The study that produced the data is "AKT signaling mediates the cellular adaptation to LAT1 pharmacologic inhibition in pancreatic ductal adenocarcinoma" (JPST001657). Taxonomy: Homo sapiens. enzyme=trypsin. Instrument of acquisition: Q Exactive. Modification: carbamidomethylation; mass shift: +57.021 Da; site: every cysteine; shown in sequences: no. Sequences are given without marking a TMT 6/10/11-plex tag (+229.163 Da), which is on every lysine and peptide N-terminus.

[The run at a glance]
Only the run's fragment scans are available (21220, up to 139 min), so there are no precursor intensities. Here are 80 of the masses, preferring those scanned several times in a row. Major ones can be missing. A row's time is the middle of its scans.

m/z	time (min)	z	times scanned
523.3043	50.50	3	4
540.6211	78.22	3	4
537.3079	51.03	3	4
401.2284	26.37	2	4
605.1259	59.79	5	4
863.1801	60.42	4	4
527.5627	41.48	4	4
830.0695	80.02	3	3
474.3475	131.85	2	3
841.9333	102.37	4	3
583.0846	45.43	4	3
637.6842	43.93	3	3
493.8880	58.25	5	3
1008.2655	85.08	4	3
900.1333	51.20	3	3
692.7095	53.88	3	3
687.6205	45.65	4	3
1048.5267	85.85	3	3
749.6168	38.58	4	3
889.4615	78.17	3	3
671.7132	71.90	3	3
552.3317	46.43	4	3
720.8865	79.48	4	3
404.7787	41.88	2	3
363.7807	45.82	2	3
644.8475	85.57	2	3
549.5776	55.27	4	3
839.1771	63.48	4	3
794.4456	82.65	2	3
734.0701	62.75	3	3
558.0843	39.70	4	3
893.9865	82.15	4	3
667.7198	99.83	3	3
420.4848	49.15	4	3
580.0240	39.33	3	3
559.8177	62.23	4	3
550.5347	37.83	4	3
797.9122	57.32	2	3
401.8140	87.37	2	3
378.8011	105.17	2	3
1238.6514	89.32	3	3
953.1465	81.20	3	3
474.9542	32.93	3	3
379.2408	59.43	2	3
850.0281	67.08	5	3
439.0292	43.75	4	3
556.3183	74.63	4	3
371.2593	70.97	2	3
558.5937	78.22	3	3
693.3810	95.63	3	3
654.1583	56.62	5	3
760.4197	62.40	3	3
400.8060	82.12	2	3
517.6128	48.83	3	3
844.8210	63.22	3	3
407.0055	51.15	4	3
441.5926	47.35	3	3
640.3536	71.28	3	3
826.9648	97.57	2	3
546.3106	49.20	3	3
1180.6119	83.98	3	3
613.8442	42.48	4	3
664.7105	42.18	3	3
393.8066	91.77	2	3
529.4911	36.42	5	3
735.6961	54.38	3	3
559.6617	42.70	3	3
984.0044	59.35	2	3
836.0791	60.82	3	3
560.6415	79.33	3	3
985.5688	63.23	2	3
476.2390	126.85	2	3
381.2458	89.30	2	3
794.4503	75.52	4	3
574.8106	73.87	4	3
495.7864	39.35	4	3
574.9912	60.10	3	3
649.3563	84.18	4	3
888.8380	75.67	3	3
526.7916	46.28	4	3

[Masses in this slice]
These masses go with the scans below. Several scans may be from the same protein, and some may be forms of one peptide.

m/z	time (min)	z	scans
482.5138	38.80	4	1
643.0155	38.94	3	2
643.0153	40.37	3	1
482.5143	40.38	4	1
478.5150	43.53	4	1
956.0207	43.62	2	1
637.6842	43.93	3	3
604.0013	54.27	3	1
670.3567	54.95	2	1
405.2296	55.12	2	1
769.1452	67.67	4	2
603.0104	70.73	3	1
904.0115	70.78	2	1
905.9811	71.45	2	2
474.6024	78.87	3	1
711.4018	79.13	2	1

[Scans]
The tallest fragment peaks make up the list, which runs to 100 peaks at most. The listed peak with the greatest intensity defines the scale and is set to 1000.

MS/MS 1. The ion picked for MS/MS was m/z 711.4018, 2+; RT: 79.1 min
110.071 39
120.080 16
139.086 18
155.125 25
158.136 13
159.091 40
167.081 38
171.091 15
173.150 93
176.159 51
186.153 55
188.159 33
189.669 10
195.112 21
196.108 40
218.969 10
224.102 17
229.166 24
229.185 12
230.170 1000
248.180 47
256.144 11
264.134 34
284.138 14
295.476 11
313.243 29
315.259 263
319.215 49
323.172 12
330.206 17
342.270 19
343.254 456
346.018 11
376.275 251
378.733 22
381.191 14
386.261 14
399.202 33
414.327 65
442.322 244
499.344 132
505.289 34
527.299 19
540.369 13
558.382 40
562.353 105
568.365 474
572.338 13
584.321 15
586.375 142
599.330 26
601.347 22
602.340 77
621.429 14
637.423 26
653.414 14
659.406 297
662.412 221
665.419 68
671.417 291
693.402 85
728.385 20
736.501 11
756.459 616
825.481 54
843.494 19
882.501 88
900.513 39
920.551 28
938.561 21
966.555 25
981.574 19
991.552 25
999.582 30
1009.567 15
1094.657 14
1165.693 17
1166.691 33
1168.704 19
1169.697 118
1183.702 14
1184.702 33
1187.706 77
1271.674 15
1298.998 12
Peptide: LVGS(+79.97)PPWK (prob. 99%)
Protein: RPA-interacting protein (RPAIN, Q86UA6)
Matched peaks: 159.091 = imm. W; 195.112 = internal PP; 230.170 = tag ion; 256.144 = internal PW-CO; 284.138 = internal PW; 315.259 = a1; 343.254 = b1; 376.275 = y1; 378.733 = y4^2+; 381.191 = internal PPW; 414.327 = a2; 442.322 = b2; 499.344 = b3; 562.353 = y2; 568.365 = b4-H3PO4; 659.406 = y3; 662.412 = parent-H3PO4^2+; 665.419 = b5-H3PO4; 756.459 = y4; 825.481 = y5-H3PO4; 882.501 = y6-H3PO4; 981.574 = y7-H3PO4

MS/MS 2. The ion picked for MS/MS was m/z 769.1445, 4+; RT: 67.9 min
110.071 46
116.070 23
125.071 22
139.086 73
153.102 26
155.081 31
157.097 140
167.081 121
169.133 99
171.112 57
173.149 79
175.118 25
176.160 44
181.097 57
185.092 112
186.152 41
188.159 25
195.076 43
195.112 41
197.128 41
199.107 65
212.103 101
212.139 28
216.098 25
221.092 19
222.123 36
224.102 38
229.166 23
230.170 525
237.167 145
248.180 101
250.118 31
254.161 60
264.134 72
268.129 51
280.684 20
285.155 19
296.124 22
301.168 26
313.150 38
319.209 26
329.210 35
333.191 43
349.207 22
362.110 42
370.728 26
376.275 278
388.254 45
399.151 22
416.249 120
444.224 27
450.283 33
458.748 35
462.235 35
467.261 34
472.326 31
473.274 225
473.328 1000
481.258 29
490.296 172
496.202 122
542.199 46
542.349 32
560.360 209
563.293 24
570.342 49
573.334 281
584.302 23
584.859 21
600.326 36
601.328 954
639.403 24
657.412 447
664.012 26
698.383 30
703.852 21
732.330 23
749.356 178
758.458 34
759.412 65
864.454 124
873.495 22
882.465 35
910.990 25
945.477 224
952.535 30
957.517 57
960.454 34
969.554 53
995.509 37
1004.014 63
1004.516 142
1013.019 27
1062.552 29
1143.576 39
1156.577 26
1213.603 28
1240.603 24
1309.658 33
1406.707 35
Peptide: WGQPPSPT(+79.97)PVPRPPDADPNTPSPK (prob. 55%); or WGQPPS(+79.97)PTPVPRPPDADPNTPSPK (prob. 40%)
Protein: Chromodomain-helicase-DNA-binding protein 4 (CHD4, Q14839)
Matched peaks for the leading candidate: 157.097 = internal PS-CO; 167.081 = internal PS-H2O; 169.133 = internal PV-CO; 171.112 = internal TP-CO; 181.097 = internal TP-H2O; 185.092 = internal PS; 195.112 = internal PP; 197.128 = internal PV; 199.107 = internal TP; 212.103 = internal PN; 216.098 = internal NT; 230.170 = tag ion; 237.167 = y2^2+; 254.161 = internal PR; 280.684 = y3^2+; 313.150 = internal PNT; 329.210 = y4^2+; 370.728 = y5-H2O^2+; 376.275 = y1; 388.254 = a1; 399.151 = internal PDAD; 416.249 = b1; 450.283 = internal PVPR; 473.274 = b2; 473.328 = y2; 496.202 = internal PPDAD; 542.349 = y3-H2O; 560.360 = y3; 563.293 = internal PRPPD; 573.334 = a3; 584.302 = b3-NH3; 601.328 = b3; 639.403 = y4-H2O; 657.412 = y4; 698.383 = b4; 758.458 = y5; 864.454 = b6-H2O; 882.465 = b6; 910.990 = b15-H3PO4^2+; 952.535 = y7-NH3; 957.517 = y16^2+; 969.554 = y7; 1004.014 = b17-H3PO4^2+; 1004.516 = b17-H3PO4^2+ M+1; 1062.552 = b8-H3PO4

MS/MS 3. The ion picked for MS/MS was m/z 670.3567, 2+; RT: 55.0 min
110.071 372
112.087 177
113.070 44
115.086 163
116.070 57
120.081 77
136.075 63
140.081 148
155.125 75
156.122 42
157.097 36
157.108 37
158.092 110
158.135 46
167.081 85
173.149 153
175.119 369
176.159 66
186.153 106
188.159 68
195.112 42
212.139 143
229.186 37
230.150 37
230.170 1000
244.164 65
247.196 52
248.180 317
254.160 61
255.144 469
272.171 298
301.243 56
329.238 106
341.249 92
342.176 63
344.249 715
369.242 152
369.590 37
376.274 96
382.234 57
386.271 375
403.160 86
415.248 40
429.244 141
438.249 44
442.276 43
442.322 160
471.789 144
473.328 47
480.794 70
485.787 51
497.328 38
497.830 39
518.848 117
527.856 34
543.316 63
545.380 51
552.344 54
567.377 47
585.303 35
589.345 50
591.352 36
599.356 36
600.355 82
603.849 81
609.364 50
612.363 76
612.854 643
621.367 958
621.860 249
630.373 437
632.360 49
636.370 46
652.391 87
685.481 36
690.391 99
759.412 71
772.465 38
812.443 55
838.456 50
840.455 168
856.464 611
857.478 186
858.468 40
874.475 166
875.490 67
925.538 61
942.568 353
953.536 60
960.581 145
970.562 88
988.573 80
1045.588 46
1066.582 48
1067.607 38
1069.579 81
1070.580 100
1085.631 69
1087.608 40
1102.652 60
Peptide: RPS(+79.97)TFGIPR (prob. 98%)
Protein: General transcription factor II-I (GTF2I, P78347)
Matched peaks: 112.087 = imm. R-NH3; 120.081 = imm. F; 157.108 = y1-H2O; 158.092 = y1-NH3; 175.119 = y1; 230.170 = tag ion; 254.160 = y2-H2O; 255.144 = y2-NH3; 272.171 = y2; 386.271 = b1; 429.244 = b6-H3PO4^2+; 442.276 = y4; 485.787 = b7-H3PO4^2+; 552.344 = b3-H3PO4; 589.345 = y5; 621.367 = parent-H3PO4^2+; 690.391 = y6; 759.412 = y7-H3PO4; 856.464 = y8-H3PO4; 857.478 = b6-H3PO4; 970.562 = b7-H3PO4; 1067.607 = b8-H3PO4

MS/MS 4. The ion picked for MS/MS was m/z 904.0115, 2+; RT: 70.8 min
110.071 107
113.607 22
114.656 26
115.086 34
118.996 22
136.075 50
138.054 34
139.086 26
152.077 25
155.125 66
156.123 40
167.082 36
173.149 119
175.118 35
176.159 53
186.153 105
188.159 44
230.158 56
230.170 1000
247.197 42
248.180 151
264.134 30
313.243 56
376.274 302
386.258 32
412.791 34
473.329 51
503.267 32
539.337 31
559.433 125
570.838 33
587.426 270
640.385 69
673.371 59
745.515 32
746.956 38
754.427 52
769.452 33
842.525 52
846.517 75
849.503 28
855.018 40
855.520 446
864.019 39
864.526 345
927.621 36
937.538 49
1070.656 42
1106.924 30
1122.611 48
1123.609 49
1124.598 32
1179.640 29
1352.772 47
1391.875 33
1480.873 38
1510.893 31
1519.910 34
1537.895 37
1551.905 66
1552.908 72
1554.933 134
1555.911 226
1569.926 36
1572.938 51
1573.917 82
Peptide: KWS(+79.97)LNTYK (prob. 99%)
Protein: Arfaptin-1 (ARFIP1, P53367)
Matched peaks: 136.075 = imm. Y; 230.170 = tag ion; 376.274 = y1; 539.337 = y2; 559.433 = a1; 587.426 = b1; 640.385 = y3; 745.515 = a2; 754.427 = y4; 842.525 = b3-H3PO4; 849.503 = y5-H2O; 855.018 = parent-H3PO4^2+; 1122.611 = y7-H3PO4; 1123.609 = y7-H3PO4 M+1

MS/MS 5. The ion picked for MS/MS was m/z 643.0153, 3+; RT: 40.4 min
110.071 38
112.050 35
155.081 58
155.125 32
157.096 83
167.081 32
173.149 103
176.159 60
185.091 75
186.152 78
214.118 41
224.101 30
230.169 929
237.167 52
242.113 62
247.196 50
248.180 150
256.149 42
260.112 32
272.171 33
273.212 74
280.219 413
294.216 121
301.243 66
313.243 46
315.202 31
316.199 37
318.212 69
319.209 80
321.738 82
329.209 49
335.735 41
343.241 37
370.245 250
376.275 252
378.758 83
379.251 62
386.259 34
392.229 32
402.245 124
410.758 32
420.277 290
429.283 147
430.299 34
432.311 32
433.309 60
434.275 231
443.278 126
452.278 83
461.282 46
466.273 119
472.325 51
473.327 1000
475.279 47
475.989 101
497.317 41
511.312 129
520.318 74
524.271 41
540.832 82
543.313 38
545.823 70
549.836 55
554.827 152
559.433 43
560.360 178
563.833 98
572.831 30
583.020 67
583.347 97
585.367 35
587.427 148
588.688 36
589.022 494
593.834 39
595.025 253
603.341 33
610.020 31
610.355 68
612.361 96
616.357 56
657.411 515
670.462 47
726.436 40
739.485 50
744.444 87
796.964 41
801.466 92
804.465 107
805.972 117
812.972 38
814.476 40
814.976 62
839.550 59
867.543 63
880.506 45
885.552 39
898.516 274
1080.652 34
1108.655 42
Peptide: KM(+15.99)S(+79.97)QPGSPSPK (prob. 99%)
Protein: Chromodomain-helicase-DNA-binding protein 4 (CHD4, Q14839)
Matched peaks: 224.101 = internal PGS-H2O; 230.169 = tag ion; 237.167 = y2^2+; 242.113 = internal PGS; 272.171 = y3-NH3^2+; 294.216 = b1^2+; 329.209 = y4^2+; 376.275 = y1; 392.229 = y6-H2O^2+; 402.245 = b3-H3PO4^2+; 466.273 = b4-H3PO4^2+; 473.327 = y2; 543.313 = b6-H3PO4^2+; 559.433 = a1; 560.360 = y3; 587.427 = b1; 610.355 = parent-H3PO4^3+; 657.411 = y4; 670.462 = b2-CH4SO; 726.436 = y5-H2O; 744.444 = y5; 801.466 = y6; 880.506 = y7-H2O; 898.516 = y7

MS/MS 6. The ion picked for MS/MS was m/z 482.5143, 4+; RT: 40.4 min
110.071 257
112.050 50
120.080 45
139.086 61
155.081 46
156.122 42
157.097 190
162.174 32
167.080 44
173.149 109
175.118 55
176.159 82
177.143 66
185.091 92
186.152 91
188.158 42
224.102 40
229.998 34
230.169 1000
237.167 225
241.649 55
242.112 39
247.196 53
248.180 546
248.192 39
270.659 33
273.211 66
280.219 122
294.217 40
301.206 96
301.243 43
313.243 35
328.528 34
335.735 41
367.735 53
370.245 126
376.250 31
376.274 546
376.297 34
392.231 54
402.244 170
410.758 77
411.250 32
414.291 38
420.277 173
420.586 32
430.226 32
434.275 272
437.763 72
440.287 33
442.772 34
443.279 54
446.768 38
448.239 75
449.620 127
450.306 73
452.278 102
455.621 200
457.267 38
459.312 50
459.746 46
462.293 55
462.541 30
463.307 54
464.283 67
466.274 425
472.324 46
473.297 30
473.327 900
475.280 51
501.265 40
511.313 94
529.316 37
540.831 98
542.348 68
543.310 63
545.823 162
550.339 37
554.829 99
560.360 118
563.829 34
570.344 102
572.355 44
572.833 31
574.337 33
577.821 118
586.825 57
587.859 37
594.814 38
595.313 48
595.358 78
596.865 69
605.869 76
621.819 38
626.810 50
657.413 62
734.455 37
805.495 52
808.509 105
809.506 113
Same neutral mass as scan 5, at another charge and at about the same time. The peaks in common include that scan's b1^2+, y1, y2, y2^2+, y3 and y4.
Peptide: KM(+15.99)S(+79.97)QPGSPSPK (prob. 80%); or KM(+15.99)SQPGS(+79.97)PSPK (prob. 20%)
Protein: Chromodomain-helicase-DNA-binding protein 4 (CHD4, Q14839)
Matched peaks for the leading candidate: 224.102 = internal PGS-H2O; 230.169 = tag ion; 237.167 = y2^2+; 242.112 = internal PGS; 294.217 = b1^2+; 367.735 = b2^2+; 376.274 = y1; 392.231 = y6-H2O^2+; 402.244 = b3-H3PO4^2+; 466.274 = b4-H3PO4^2+; 473.327 = y2; 542.348 = y3-H2O; 543.310 = b6-H3PO4^2+; 560.360 = y3; 586.825 = b7-H3PO4^2+; 621.819 = y10-H3PO4^2+; 626.810 = b7-H2O^2+; 657.413 = y4; 734.455 = b2

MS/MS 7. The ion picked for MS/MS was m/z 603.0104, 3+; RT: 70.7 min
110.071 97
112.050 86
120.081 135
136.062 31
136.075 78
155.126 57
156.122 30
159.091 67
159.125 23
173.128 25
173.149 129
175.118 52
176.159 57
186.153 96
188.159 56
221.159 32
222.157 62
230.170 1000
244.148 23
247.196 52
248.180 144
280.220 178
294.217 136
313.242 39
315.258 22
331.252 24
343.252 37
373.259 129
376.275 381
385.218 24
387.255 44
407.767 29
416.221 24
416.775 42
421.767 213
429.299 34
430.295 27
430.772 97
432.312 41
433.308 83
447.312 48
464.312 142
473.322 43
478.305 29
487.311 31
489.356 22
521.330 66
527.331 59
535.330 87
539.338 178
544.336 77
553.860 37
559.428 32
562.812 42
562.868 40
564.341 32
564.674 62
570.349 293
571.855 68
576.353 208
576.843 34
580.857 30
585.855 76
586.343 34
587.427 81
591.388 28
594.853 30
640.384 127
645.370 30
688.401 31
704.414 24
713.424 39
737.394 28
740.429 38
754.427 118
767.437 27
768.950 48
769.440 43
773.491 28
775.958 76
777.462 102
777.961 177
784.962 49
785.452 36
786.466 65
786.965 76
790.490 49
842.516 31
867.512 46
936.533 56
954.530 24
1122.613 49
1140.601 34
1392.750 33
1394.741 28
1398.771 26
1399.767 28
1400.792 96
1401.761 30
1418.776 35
The same neutral mass as scan 4, in a different charge state and at about the same time. Recurring here: that scan's b1, y1, y2, y3 and y4.
Peptide: KWS(+79.97)LNTYK (prob. 99%)
Protein: Arfaptin-1 (ARFIP1, P53367)
Matched peaks: 136.075 = imm. Y; 159.091 = imm. W; 230.170 = tag ion; 294.217 = b1^2+; 376.275 = y1; 387.255 = b2^2+; 421.767 = b3-H3PO4^2+; 478.305 = b4-H3PO4^2+; 521.330 = y2-H2O; 535.330 = b5-H3PO4^2+; 539.338 = y2; 559.428 = a1; 570.349 = parent-H3PO4^3+; 585.855 = b6-H3PO4^2+; 587.427 = b1; 640.384 = y3; 737.394 = y4-NH3; 754.427 = y4; 867.512 = y5; 936.533 = y6-H3PO4; 1122.613 = y7-H3PO4

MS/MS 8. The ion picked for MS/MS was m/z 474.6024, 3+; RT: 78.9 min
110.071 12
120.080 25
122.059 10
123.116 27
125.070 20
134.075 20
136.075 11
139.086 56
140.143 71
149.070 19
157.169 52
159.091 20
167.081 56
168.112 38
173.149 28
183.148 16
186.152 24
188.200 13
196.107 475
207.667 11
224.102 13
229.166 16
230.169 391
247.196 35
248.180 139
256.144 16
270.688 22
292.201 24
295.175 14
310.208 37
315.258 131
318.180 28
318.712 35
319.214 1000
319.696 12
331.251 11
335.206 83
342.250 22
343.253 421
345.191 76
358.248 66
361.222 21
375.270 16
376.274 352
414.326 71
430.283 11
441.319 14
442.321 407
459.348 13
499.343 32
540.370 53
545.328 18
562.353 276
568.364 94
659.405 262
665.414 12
The same neutral mass as scan 1, at another charge and at about the same time. Recurring here: that scan's b1, b2, b3, y1, y2 and y3.
Peptide: LVGS(+79.97)PPWK (prob. 99%)
Protein: RPA-interacting protein (RPAIN, Q86UA6)
Matched peaks: 159.091 = imm. W; 230.169 = tag ion; 315.258 = a1; 343.253 = b1; 376.274 = y1; 414.326 = a2; 442.321 = b2; 499.343 = b3; 545.328 = y2-NH3; 562.353 = y2; 568.364 = b4-H3PO4; 659.405 = y3; 665.414 = b5-H3PO4

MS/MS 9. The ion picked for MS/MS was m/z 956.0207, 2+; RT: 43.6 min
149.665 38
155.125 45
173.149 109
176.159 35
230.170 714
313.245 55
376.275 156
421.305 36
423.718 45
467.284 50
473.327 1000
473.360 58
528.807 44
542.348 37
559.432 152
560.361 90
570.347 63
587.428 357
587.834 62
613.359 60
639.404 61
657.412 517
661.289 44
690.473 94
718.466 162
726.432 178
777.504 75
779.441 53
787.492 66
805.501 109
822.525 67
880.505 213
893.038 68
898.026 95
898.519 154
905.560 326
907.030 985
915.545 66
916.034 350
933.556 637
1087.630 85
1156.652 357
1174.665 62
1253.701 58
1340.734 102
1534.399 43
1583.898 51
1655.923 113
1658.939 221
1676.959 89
Against scan 5, the neutral mass is about 16.00 Da lighter. The peaks in common include scan 5's b1, y1, y2, y3 and y4.
Peptide: KMSQPGS(+79.97)PSPK (prob. 90%); or KMSQPGSPS(+79.97)PK (prob. 10%)
Protein: Chromodomain-helicase-DNA-binding protein 4 (CHD4, Q14839)
Matched peaks for the leading candidate: 230.170 = tag ion; 376.275 = y1; 473.327 = y2; 542.348 = y3-H2O; 559.432 = a1; 560.361 = y3; 587.428 = b1; 639.404 = y4-H2O; 657.412 = y4; 690.473 = a2; 718.466 = b2; 726.432 = y5-H3PO4; 777.504 = a3; 787.492 = b3-H2O; 805.501 = b3; 880.505 = y7-H3PO4; 905.560 = a4; 907.030 = parent-H3PO4^2+; 915.545 = b4-H2O; 933.556 = b4; 1087.630 = b6; 1156.652 = b7-H3PO4; 1253.701 = b8-H3PO4; 1340.734 = b9-H3PO4

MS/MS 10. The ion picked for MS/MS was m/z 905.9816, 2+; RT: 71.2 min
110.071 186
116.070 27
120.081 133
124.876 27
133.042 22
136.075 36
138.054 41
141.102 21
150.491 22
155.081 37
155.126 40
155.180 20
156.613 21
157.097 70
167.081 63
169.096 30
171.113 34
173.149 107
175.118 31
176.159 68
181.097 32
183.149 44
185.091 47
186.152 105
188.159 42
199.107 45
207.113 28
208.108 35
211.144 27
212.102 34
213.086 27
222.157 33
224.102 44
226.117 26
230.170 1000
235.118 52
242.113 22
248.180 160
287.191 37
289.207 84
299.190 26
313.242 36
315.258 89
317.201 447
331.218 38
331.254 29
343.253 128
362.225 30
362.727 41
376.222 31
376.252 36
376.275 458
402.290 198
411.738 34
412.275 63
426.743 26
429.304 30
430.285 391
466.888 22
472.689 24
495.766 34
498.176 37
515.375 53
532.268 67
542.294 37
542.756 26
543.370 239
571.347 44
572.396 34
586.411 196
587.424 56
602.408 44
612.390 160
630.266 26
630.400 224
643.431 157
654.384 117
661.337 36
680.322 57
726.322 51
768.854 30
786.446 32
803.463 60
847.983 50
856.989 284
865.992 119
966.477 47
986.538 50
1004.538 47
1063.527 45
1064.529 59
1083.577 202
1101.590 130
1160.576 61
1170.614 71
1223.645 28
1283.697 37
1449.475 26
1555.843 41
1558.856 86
Peptide: SILSPGGS(+79.97)CGPIK (prob. 70%); or SILS(+79.97)PGGSCGPIK (prob. 30%)
Protein: General transcription factor II-I (GTF2I, P78347)
Matched peaks for the leading candidate: 133.042 = imm. C(cam); 155.081 = internal PG; 157.097 = internal SP-CO; 167.081 = internal SP-H2O; 183.149 = internal PI-CO; 185.091 = internal SP; 211.144 = internal PI; 212.102 = internal PGG; 224.102 = internal SPG-H2O; 230.170 = tag ion; 242.113 = internal SPG; 289.207 = a1; 317.201 = b1; 376.275 = y1; 402.290 = a2; 412.275 = b2-H2O; 430.285 = b2; 515.375 = a3; 542.294 = y9-H3PO4^2+; 542.756 = y8^2+; 543.370 = b3; 586.411 = y3; 602.408 = a4; 612.390 = b4-H2O; 630.400 = b4; 643.431 = y4; 803.463 = y5; 856.989 = parent-H3PO4^2+; 1083.577 = y9-H3PO4; 1170.614 = y10-H3PO4; 1283.697 = y11-H3PO4

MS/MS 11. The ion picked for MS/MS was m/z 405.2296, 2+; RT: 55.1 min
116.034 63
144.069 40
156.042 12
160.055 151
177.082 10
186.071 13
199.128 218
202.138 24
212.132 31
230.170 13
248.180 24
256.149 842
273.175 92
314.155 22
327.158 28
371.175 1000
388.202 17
Peptide: none found

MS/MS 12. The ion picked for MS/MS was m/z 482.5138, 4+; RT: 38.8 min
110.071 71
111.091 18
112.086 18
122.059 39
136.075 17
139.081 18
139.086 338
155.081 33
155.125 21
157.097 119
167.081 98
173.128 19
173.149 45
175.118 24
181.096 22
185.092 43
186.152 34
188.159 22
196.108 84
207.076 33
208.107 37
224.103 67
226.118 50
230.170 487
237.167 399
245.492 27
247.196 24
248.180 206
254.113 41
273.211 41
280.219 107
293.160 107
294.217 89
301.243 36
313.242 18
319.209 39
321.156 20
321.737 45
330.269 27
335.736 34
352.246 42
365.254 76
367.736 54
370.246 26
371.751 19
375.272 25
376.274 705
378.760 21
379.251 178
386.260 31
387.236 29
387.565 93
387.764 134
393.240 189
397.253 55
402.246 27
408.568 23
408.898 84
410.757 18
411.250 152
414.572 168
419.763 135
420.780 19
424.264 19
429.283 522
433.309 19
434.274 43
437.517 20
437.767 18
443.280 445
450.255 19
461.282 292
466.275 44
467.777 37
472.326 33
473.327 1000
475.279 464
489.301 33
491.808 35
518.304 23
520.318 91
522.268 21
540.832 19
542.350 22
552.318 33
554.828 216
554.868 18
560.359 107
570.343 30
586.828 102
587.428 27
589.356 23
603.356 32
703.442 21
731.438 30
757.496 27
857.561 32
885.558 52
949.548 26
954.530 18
Same neutral mass as scan 5, in a different charge state, but 2 min earlier. A modification may sit on another residue here, which would move the fragments between the two sites. Shared peaks include that scan's b1, b1^2+, y1, y2, y2^2+ and y3.
Peptide: KM(+15.99)SQPGS(+79.97)PSPK (prob. 98%)
Protein: Chromodomain-helicase-DNA-binding protein 4 (CHD4, Q14839)
Matched peaks: 230.170 = tag ion; 237.167 = y2^2+; 294.217 = b1^2+; 367.736 = b2^2+; 376.274 = y1; 402.246 = b3-H2O^2+; 411.250 = b3^2+; 466.275 = b4-H2O^2+; 473.327 = y2; 475.279 = b4^2+; 542.350 = y3-H2O; 552.318 = b6^2+; 560.359 = y3; 586.828 = b7-H3PO4^2+; 587.428 = b1; 757.496 = b3-CH4SO; 885.558 = b4-CH4SO; 949.548 = b4

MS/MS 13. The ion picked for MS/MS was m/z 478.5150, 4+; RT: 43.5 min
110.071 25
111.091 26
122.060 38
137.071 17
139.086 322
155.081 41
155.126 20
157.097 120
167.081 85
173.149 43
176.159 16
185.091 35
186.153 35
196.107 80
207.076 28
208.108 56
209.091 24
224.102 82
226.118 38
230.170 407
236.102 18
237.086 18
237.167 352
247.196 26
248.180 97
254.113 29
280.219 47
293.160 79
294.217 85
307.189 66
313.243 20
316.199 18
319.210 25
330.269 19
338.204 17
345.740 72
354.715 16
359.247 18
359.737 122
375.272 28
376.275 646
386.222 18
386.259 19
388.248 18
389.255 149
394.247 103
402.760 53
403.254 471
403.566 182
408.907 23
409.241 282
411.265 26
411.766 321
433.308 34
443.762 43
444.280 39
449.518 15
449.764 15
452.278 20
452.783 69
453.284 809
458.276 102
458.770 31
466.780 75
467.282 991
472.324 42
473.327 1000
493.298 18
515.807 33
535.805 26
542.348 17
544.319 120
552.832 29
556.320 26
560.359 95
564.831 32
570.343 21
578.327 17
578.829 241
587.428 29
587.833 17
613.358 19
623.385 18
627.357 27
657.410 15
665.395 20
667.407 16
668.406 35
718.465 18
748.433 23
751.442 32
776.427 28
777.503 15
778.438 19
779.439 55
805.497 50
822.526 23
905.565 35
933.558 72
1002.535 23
Same neutral mass as scan 9, at another charge and at about the same time. The peaks in common include that scan's b1, b2, b3, b4, y1, y2, y3 and y4.
Peptide: KMSQPGS(+79.97)PSPK (prob. 99%)
Protein: Chromodomain-helicase-DNA-binding protein 4 (CHD4, Q14839)
Matched peaks: 155.081 = internal PG; 157.097 = internal PS-CO; 167.081 = internal PS-H2O; 185.091 = internal PS; 226.118 = internal QP; 230.170 = tag ion; 237.167 = y2^2+; 294.217 = b1^2+; 359.247 = y1-NH3; 359.737 = b2^2+; 376.275 = y1; 394.247 = b3-H2O^2+; 403.254 = b3^2+; 458.276 = b4-H2O^2+; 458.770 = b4-NH3^2+; 467.282 = b4^2+; 473.327 = y2; 515.807 = b5^2+; 535.805 = b6-NH3^2+; 542.348 = y3-H2O; 544.319 = b6^2+; 560.359 = y3; 578.829 = b7-H3PO4^2+; 587.428 = b1; 627.357 = b8-H3PO4^2+; 657.410 = y4; 718.465 = b2; 777.503 = a3; 805.497 = b3; 905.565 = a4; 933.558 = b4

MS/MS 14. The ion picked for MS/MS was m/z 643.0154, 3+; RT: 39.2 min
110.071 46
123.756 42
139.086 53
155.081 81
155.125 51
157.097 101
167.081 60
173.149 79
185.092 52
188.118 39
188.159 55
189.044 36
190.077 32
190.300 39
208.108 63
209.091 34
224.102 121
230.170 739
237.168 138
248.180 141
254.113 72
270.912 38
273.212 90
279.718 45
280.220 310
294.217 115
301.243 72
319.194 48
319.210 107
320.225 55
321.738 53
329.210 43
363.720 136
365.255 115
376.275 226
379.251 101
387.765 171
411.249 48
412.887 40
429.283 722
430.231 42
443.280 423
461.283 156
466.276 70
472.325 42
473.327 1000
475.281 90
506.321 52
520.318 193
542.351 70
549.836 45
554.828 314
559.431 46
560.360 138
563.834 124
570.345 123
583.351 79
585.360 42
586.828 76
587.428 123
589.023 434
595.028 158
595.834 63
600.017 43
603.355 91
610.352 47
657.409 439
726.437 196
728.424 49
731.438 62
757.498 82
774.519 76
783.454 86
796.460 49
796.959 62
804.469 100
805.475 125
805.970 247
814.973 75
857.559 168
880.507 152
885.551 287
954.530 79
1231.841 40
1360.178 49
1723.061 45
The same precursor as scan 5. A modification may sit on another residue here, which would move the fragments between the two sites. Recurring here: that scan's b1, b1^2+, y1, y2, y2^2+, y3, y4 and y4^2+.
Peptide: KM(+15.99)SQPGS(+79.97)PSPK (prob. 99%)
Protein: Chromodomain-helicase-DNA-binding protein 4 (CHD4, Q14839)
Matched peaks: 230.170 = tag ion; 237.168 = y2^2+; 294.217 = b1^2+; 329.210 = y4^2+; 363.720 = y5-H3PO4^2+; 376.275 = y1; 411.249 = b3^2+; 466.276 = b4-H2O^2+; 473.327 = y2; 475.281 = b4^2+; 542.351 = y3-H2O; 559.431 = a1; 560.360 = y3; 586.828 = b7-H3PO4^2+; 587.428 = b1; 610.352 = parent-H3PO4^3+; 657.409 = y4; 726.437 = y5-H3PO4; 757.498 = b3-CH4SO; 783.454 = y6-H3PO4; 804.469 = b3-NH3; 880.507 = y7-H3PO4; 885.551 = b4-CH4SO

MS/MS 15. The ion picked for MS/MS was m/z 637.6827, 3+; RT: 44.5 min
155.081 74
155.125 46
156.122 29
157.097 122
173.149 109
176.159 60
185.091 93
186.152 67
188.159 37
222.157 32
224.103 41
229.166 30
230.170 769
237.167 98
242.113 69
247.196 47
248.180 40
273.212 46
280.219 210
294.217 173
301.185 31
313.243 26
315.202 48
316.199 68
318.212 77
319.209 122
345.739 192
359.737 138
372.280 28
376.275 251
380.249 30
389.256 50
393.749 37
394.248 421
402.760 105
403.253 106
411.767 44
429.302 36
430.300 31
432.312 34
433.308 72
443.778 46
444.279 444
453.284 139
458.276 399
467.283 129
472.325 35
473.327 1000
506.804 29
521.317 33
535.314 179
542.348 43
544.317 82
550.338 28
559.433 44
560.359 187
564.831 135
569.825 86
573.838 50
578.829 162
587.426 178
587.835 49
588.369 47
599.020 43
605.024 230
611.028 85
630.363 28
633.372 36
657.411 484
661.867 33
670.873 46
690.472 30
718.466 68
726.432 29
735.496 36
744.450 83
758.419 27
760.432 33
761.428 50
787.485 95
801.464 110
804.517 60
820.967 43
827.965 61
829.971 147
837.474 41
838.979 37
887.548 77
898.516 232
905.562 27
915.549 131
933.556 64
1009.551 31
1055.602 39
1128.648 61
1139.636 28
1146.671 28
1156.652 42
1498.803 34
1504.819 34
Same neutral mass as scan 9, at another charge. A modification may sit on another residue here, which would move the fragments between the two sites. Shared peaks include that scan's b1, b2, y1, y2, y3 and y4.
Peptide: KMS(+79.97)QPGSPSPK (prob. 99%)
Protein: Chromodomain-helicase-DNA-binding protein 4 (CHD4, Q14839)
Matched peaks: 155.081 = internal PG; 157.097 = internal SP-CO; 185.091 = internal SP; 224.103 = internal PGS-H2O; 230.170 = tag ion; 237.167 = y2^2+; 242.113 = internal PGS; 294.217 = b1^2+; 359.737 = b2^2+; 376.275 = y1; 394.248 = b3-H3PO4^2+; 458.276 = b4-H3PO4^2+; 473.327 = y2; 506.804 = b5-H3PO4^2+; 535.314 = b6-H3PO4^2+; 542.348 = y3-H2O; 559.433 = a1; 560.359 = y3; 578.829 = b7-H3PO4^2+; 587.426 = b1; 605.024 = parent-H3PO4^3+; 657.411 = y4; 670.873 = b9-H3PO4^2+; 690.472 = a2; 718.466 = b2; 726.432 = y5-H2O; 744.450 = y5; 787.485 = b3-H3PO4; 801.464 = y6; 898.516 = y7; 915.549 = b4-H3PO4; 1009.551 = y8-NH3; 1156.652 = b7-H3PO4

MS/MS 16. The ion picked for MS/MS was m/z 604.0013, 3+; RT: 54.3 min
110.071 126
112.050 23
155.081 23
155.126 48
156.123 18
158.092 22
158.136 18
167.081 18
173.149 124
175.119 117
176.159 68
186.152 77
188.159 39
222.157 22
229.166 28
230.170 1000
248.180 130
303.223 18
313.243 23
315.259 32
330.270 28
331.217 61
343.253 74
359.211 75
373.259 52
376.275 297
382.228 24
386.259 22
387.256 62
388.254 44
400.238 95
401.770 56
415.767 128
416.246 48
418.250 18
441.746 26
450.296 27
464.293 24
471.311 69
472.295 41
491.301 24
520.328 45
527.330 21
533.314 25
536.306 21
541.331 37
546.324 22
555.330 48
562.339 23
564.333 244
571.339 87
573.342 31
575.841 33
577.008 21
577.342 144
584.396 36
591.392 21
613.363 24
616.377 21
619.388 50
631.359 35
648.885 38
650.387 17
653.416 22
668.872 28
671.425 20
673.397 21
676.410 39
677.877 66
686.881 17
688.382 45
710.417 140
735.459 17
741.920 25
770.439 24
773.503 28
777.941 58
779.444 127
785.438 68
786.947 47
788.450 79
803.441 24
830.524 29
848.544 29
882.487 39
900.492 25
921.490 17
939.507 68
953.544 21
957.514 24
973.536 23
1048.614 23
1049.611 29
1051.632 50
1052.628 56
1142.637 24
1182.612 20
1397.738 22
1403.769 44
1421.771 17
Peptide: WKGPPGS(+79.97)ADK (prob. 99%)
Protein: Exosome RNA helicase MTR4 (MTREX, P42285)
Matched peaks: 230.170 = tag ion; 376.275 = y1; 387.256 = b2^2+; 388.254 = a1; 415.767 = b3^2+; 416.246 = b1; 441.746 = y7-H3PO4^2+; 464.293 = b4^2+; 491.301 = y2; 541.331 = b6^2+; 562.339 = y3; 571.339 = parent-H3PO4^3+; 575.841 = b7-H3PO4^2+; 631.359 = y4-H3PO4; 648.885 = y9-H3PO4^2+; 668.872 = b9-H3PO4^2+; 688.382 = y5-H3PO4; 773.503 = b2; 785.438 = y6-H3PO4; 830.524 = b3; 882.487 = y7-H3PO4; 939.507 = y8-H3PO4

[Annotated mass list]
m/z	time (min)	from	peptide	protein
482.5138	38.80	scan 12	KM(+15.99)SQPGS(+79.97)PSPK	CHD4
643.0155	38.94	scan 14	KM(+15.99)SQPGS(+79.97)PSPK	CHD4
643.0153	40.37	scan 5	KM(+15.99)S(+79.97)QPGSPSPK	CHD4
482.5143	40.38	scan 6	KM(+15.99)S(+79.97)QPGSPSPK (site uncertain)	CHD4
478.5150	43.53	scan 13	KMSQPGS(+79.97)PSPK	CHD4
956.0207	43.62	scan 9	KMSQPGS(+79.97)PSPK (site uncertain)	CHD4
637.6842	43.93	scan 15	KMS(+79.97)QPGSPSPK	CHD4
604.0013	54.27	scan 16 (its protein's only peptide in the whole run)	WKGPPGS(+79.97)ADK	MTREX (rests on one peptide)
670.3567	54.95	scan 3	RPS(+79.97)TFGIPR	GTF2I
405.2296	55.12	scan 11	unknown	-
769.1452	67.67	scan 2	WGQPPSPT(+79.97)PVPRPPDADPNTPSPK (site uncertain)	CHD4
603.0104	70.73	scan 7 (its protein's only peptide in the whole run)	KWS(+79.97)LNTYK	ARFIP1 (rests on one peptide)
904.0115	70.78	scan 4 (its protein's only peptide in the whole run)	KWS(+79.97)LNTYK	ARFIP1 (rests on one peptide)
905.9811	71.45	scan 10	SILSPGGS(+79.97)CGPIK (site uncertain)	GTF2I
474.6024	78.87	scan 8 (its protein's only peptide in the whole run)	LVGS(+79.97)PPWK	RPAIN (rests on one peptide)
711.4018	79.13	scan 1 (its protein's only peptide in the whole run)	LVGS(+79.97)PPWK	RPAIN (rests on one peptide)

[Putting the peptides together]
- Scans 2, 5, 6, 9, 12, 13, 14 and 15: 2 peptides of Chromodomain-helicase-DNA-binding protein 4 (CHD4, Q14839). These scans cover residues 510-533 and 1529-1539 of its 1912 residues.
- Scans 3 and 10: 2 peptides of General transcription factor II-I (GTF2I, P78347). These scans cover residues 207-219 and 782-790 of its 998 residues.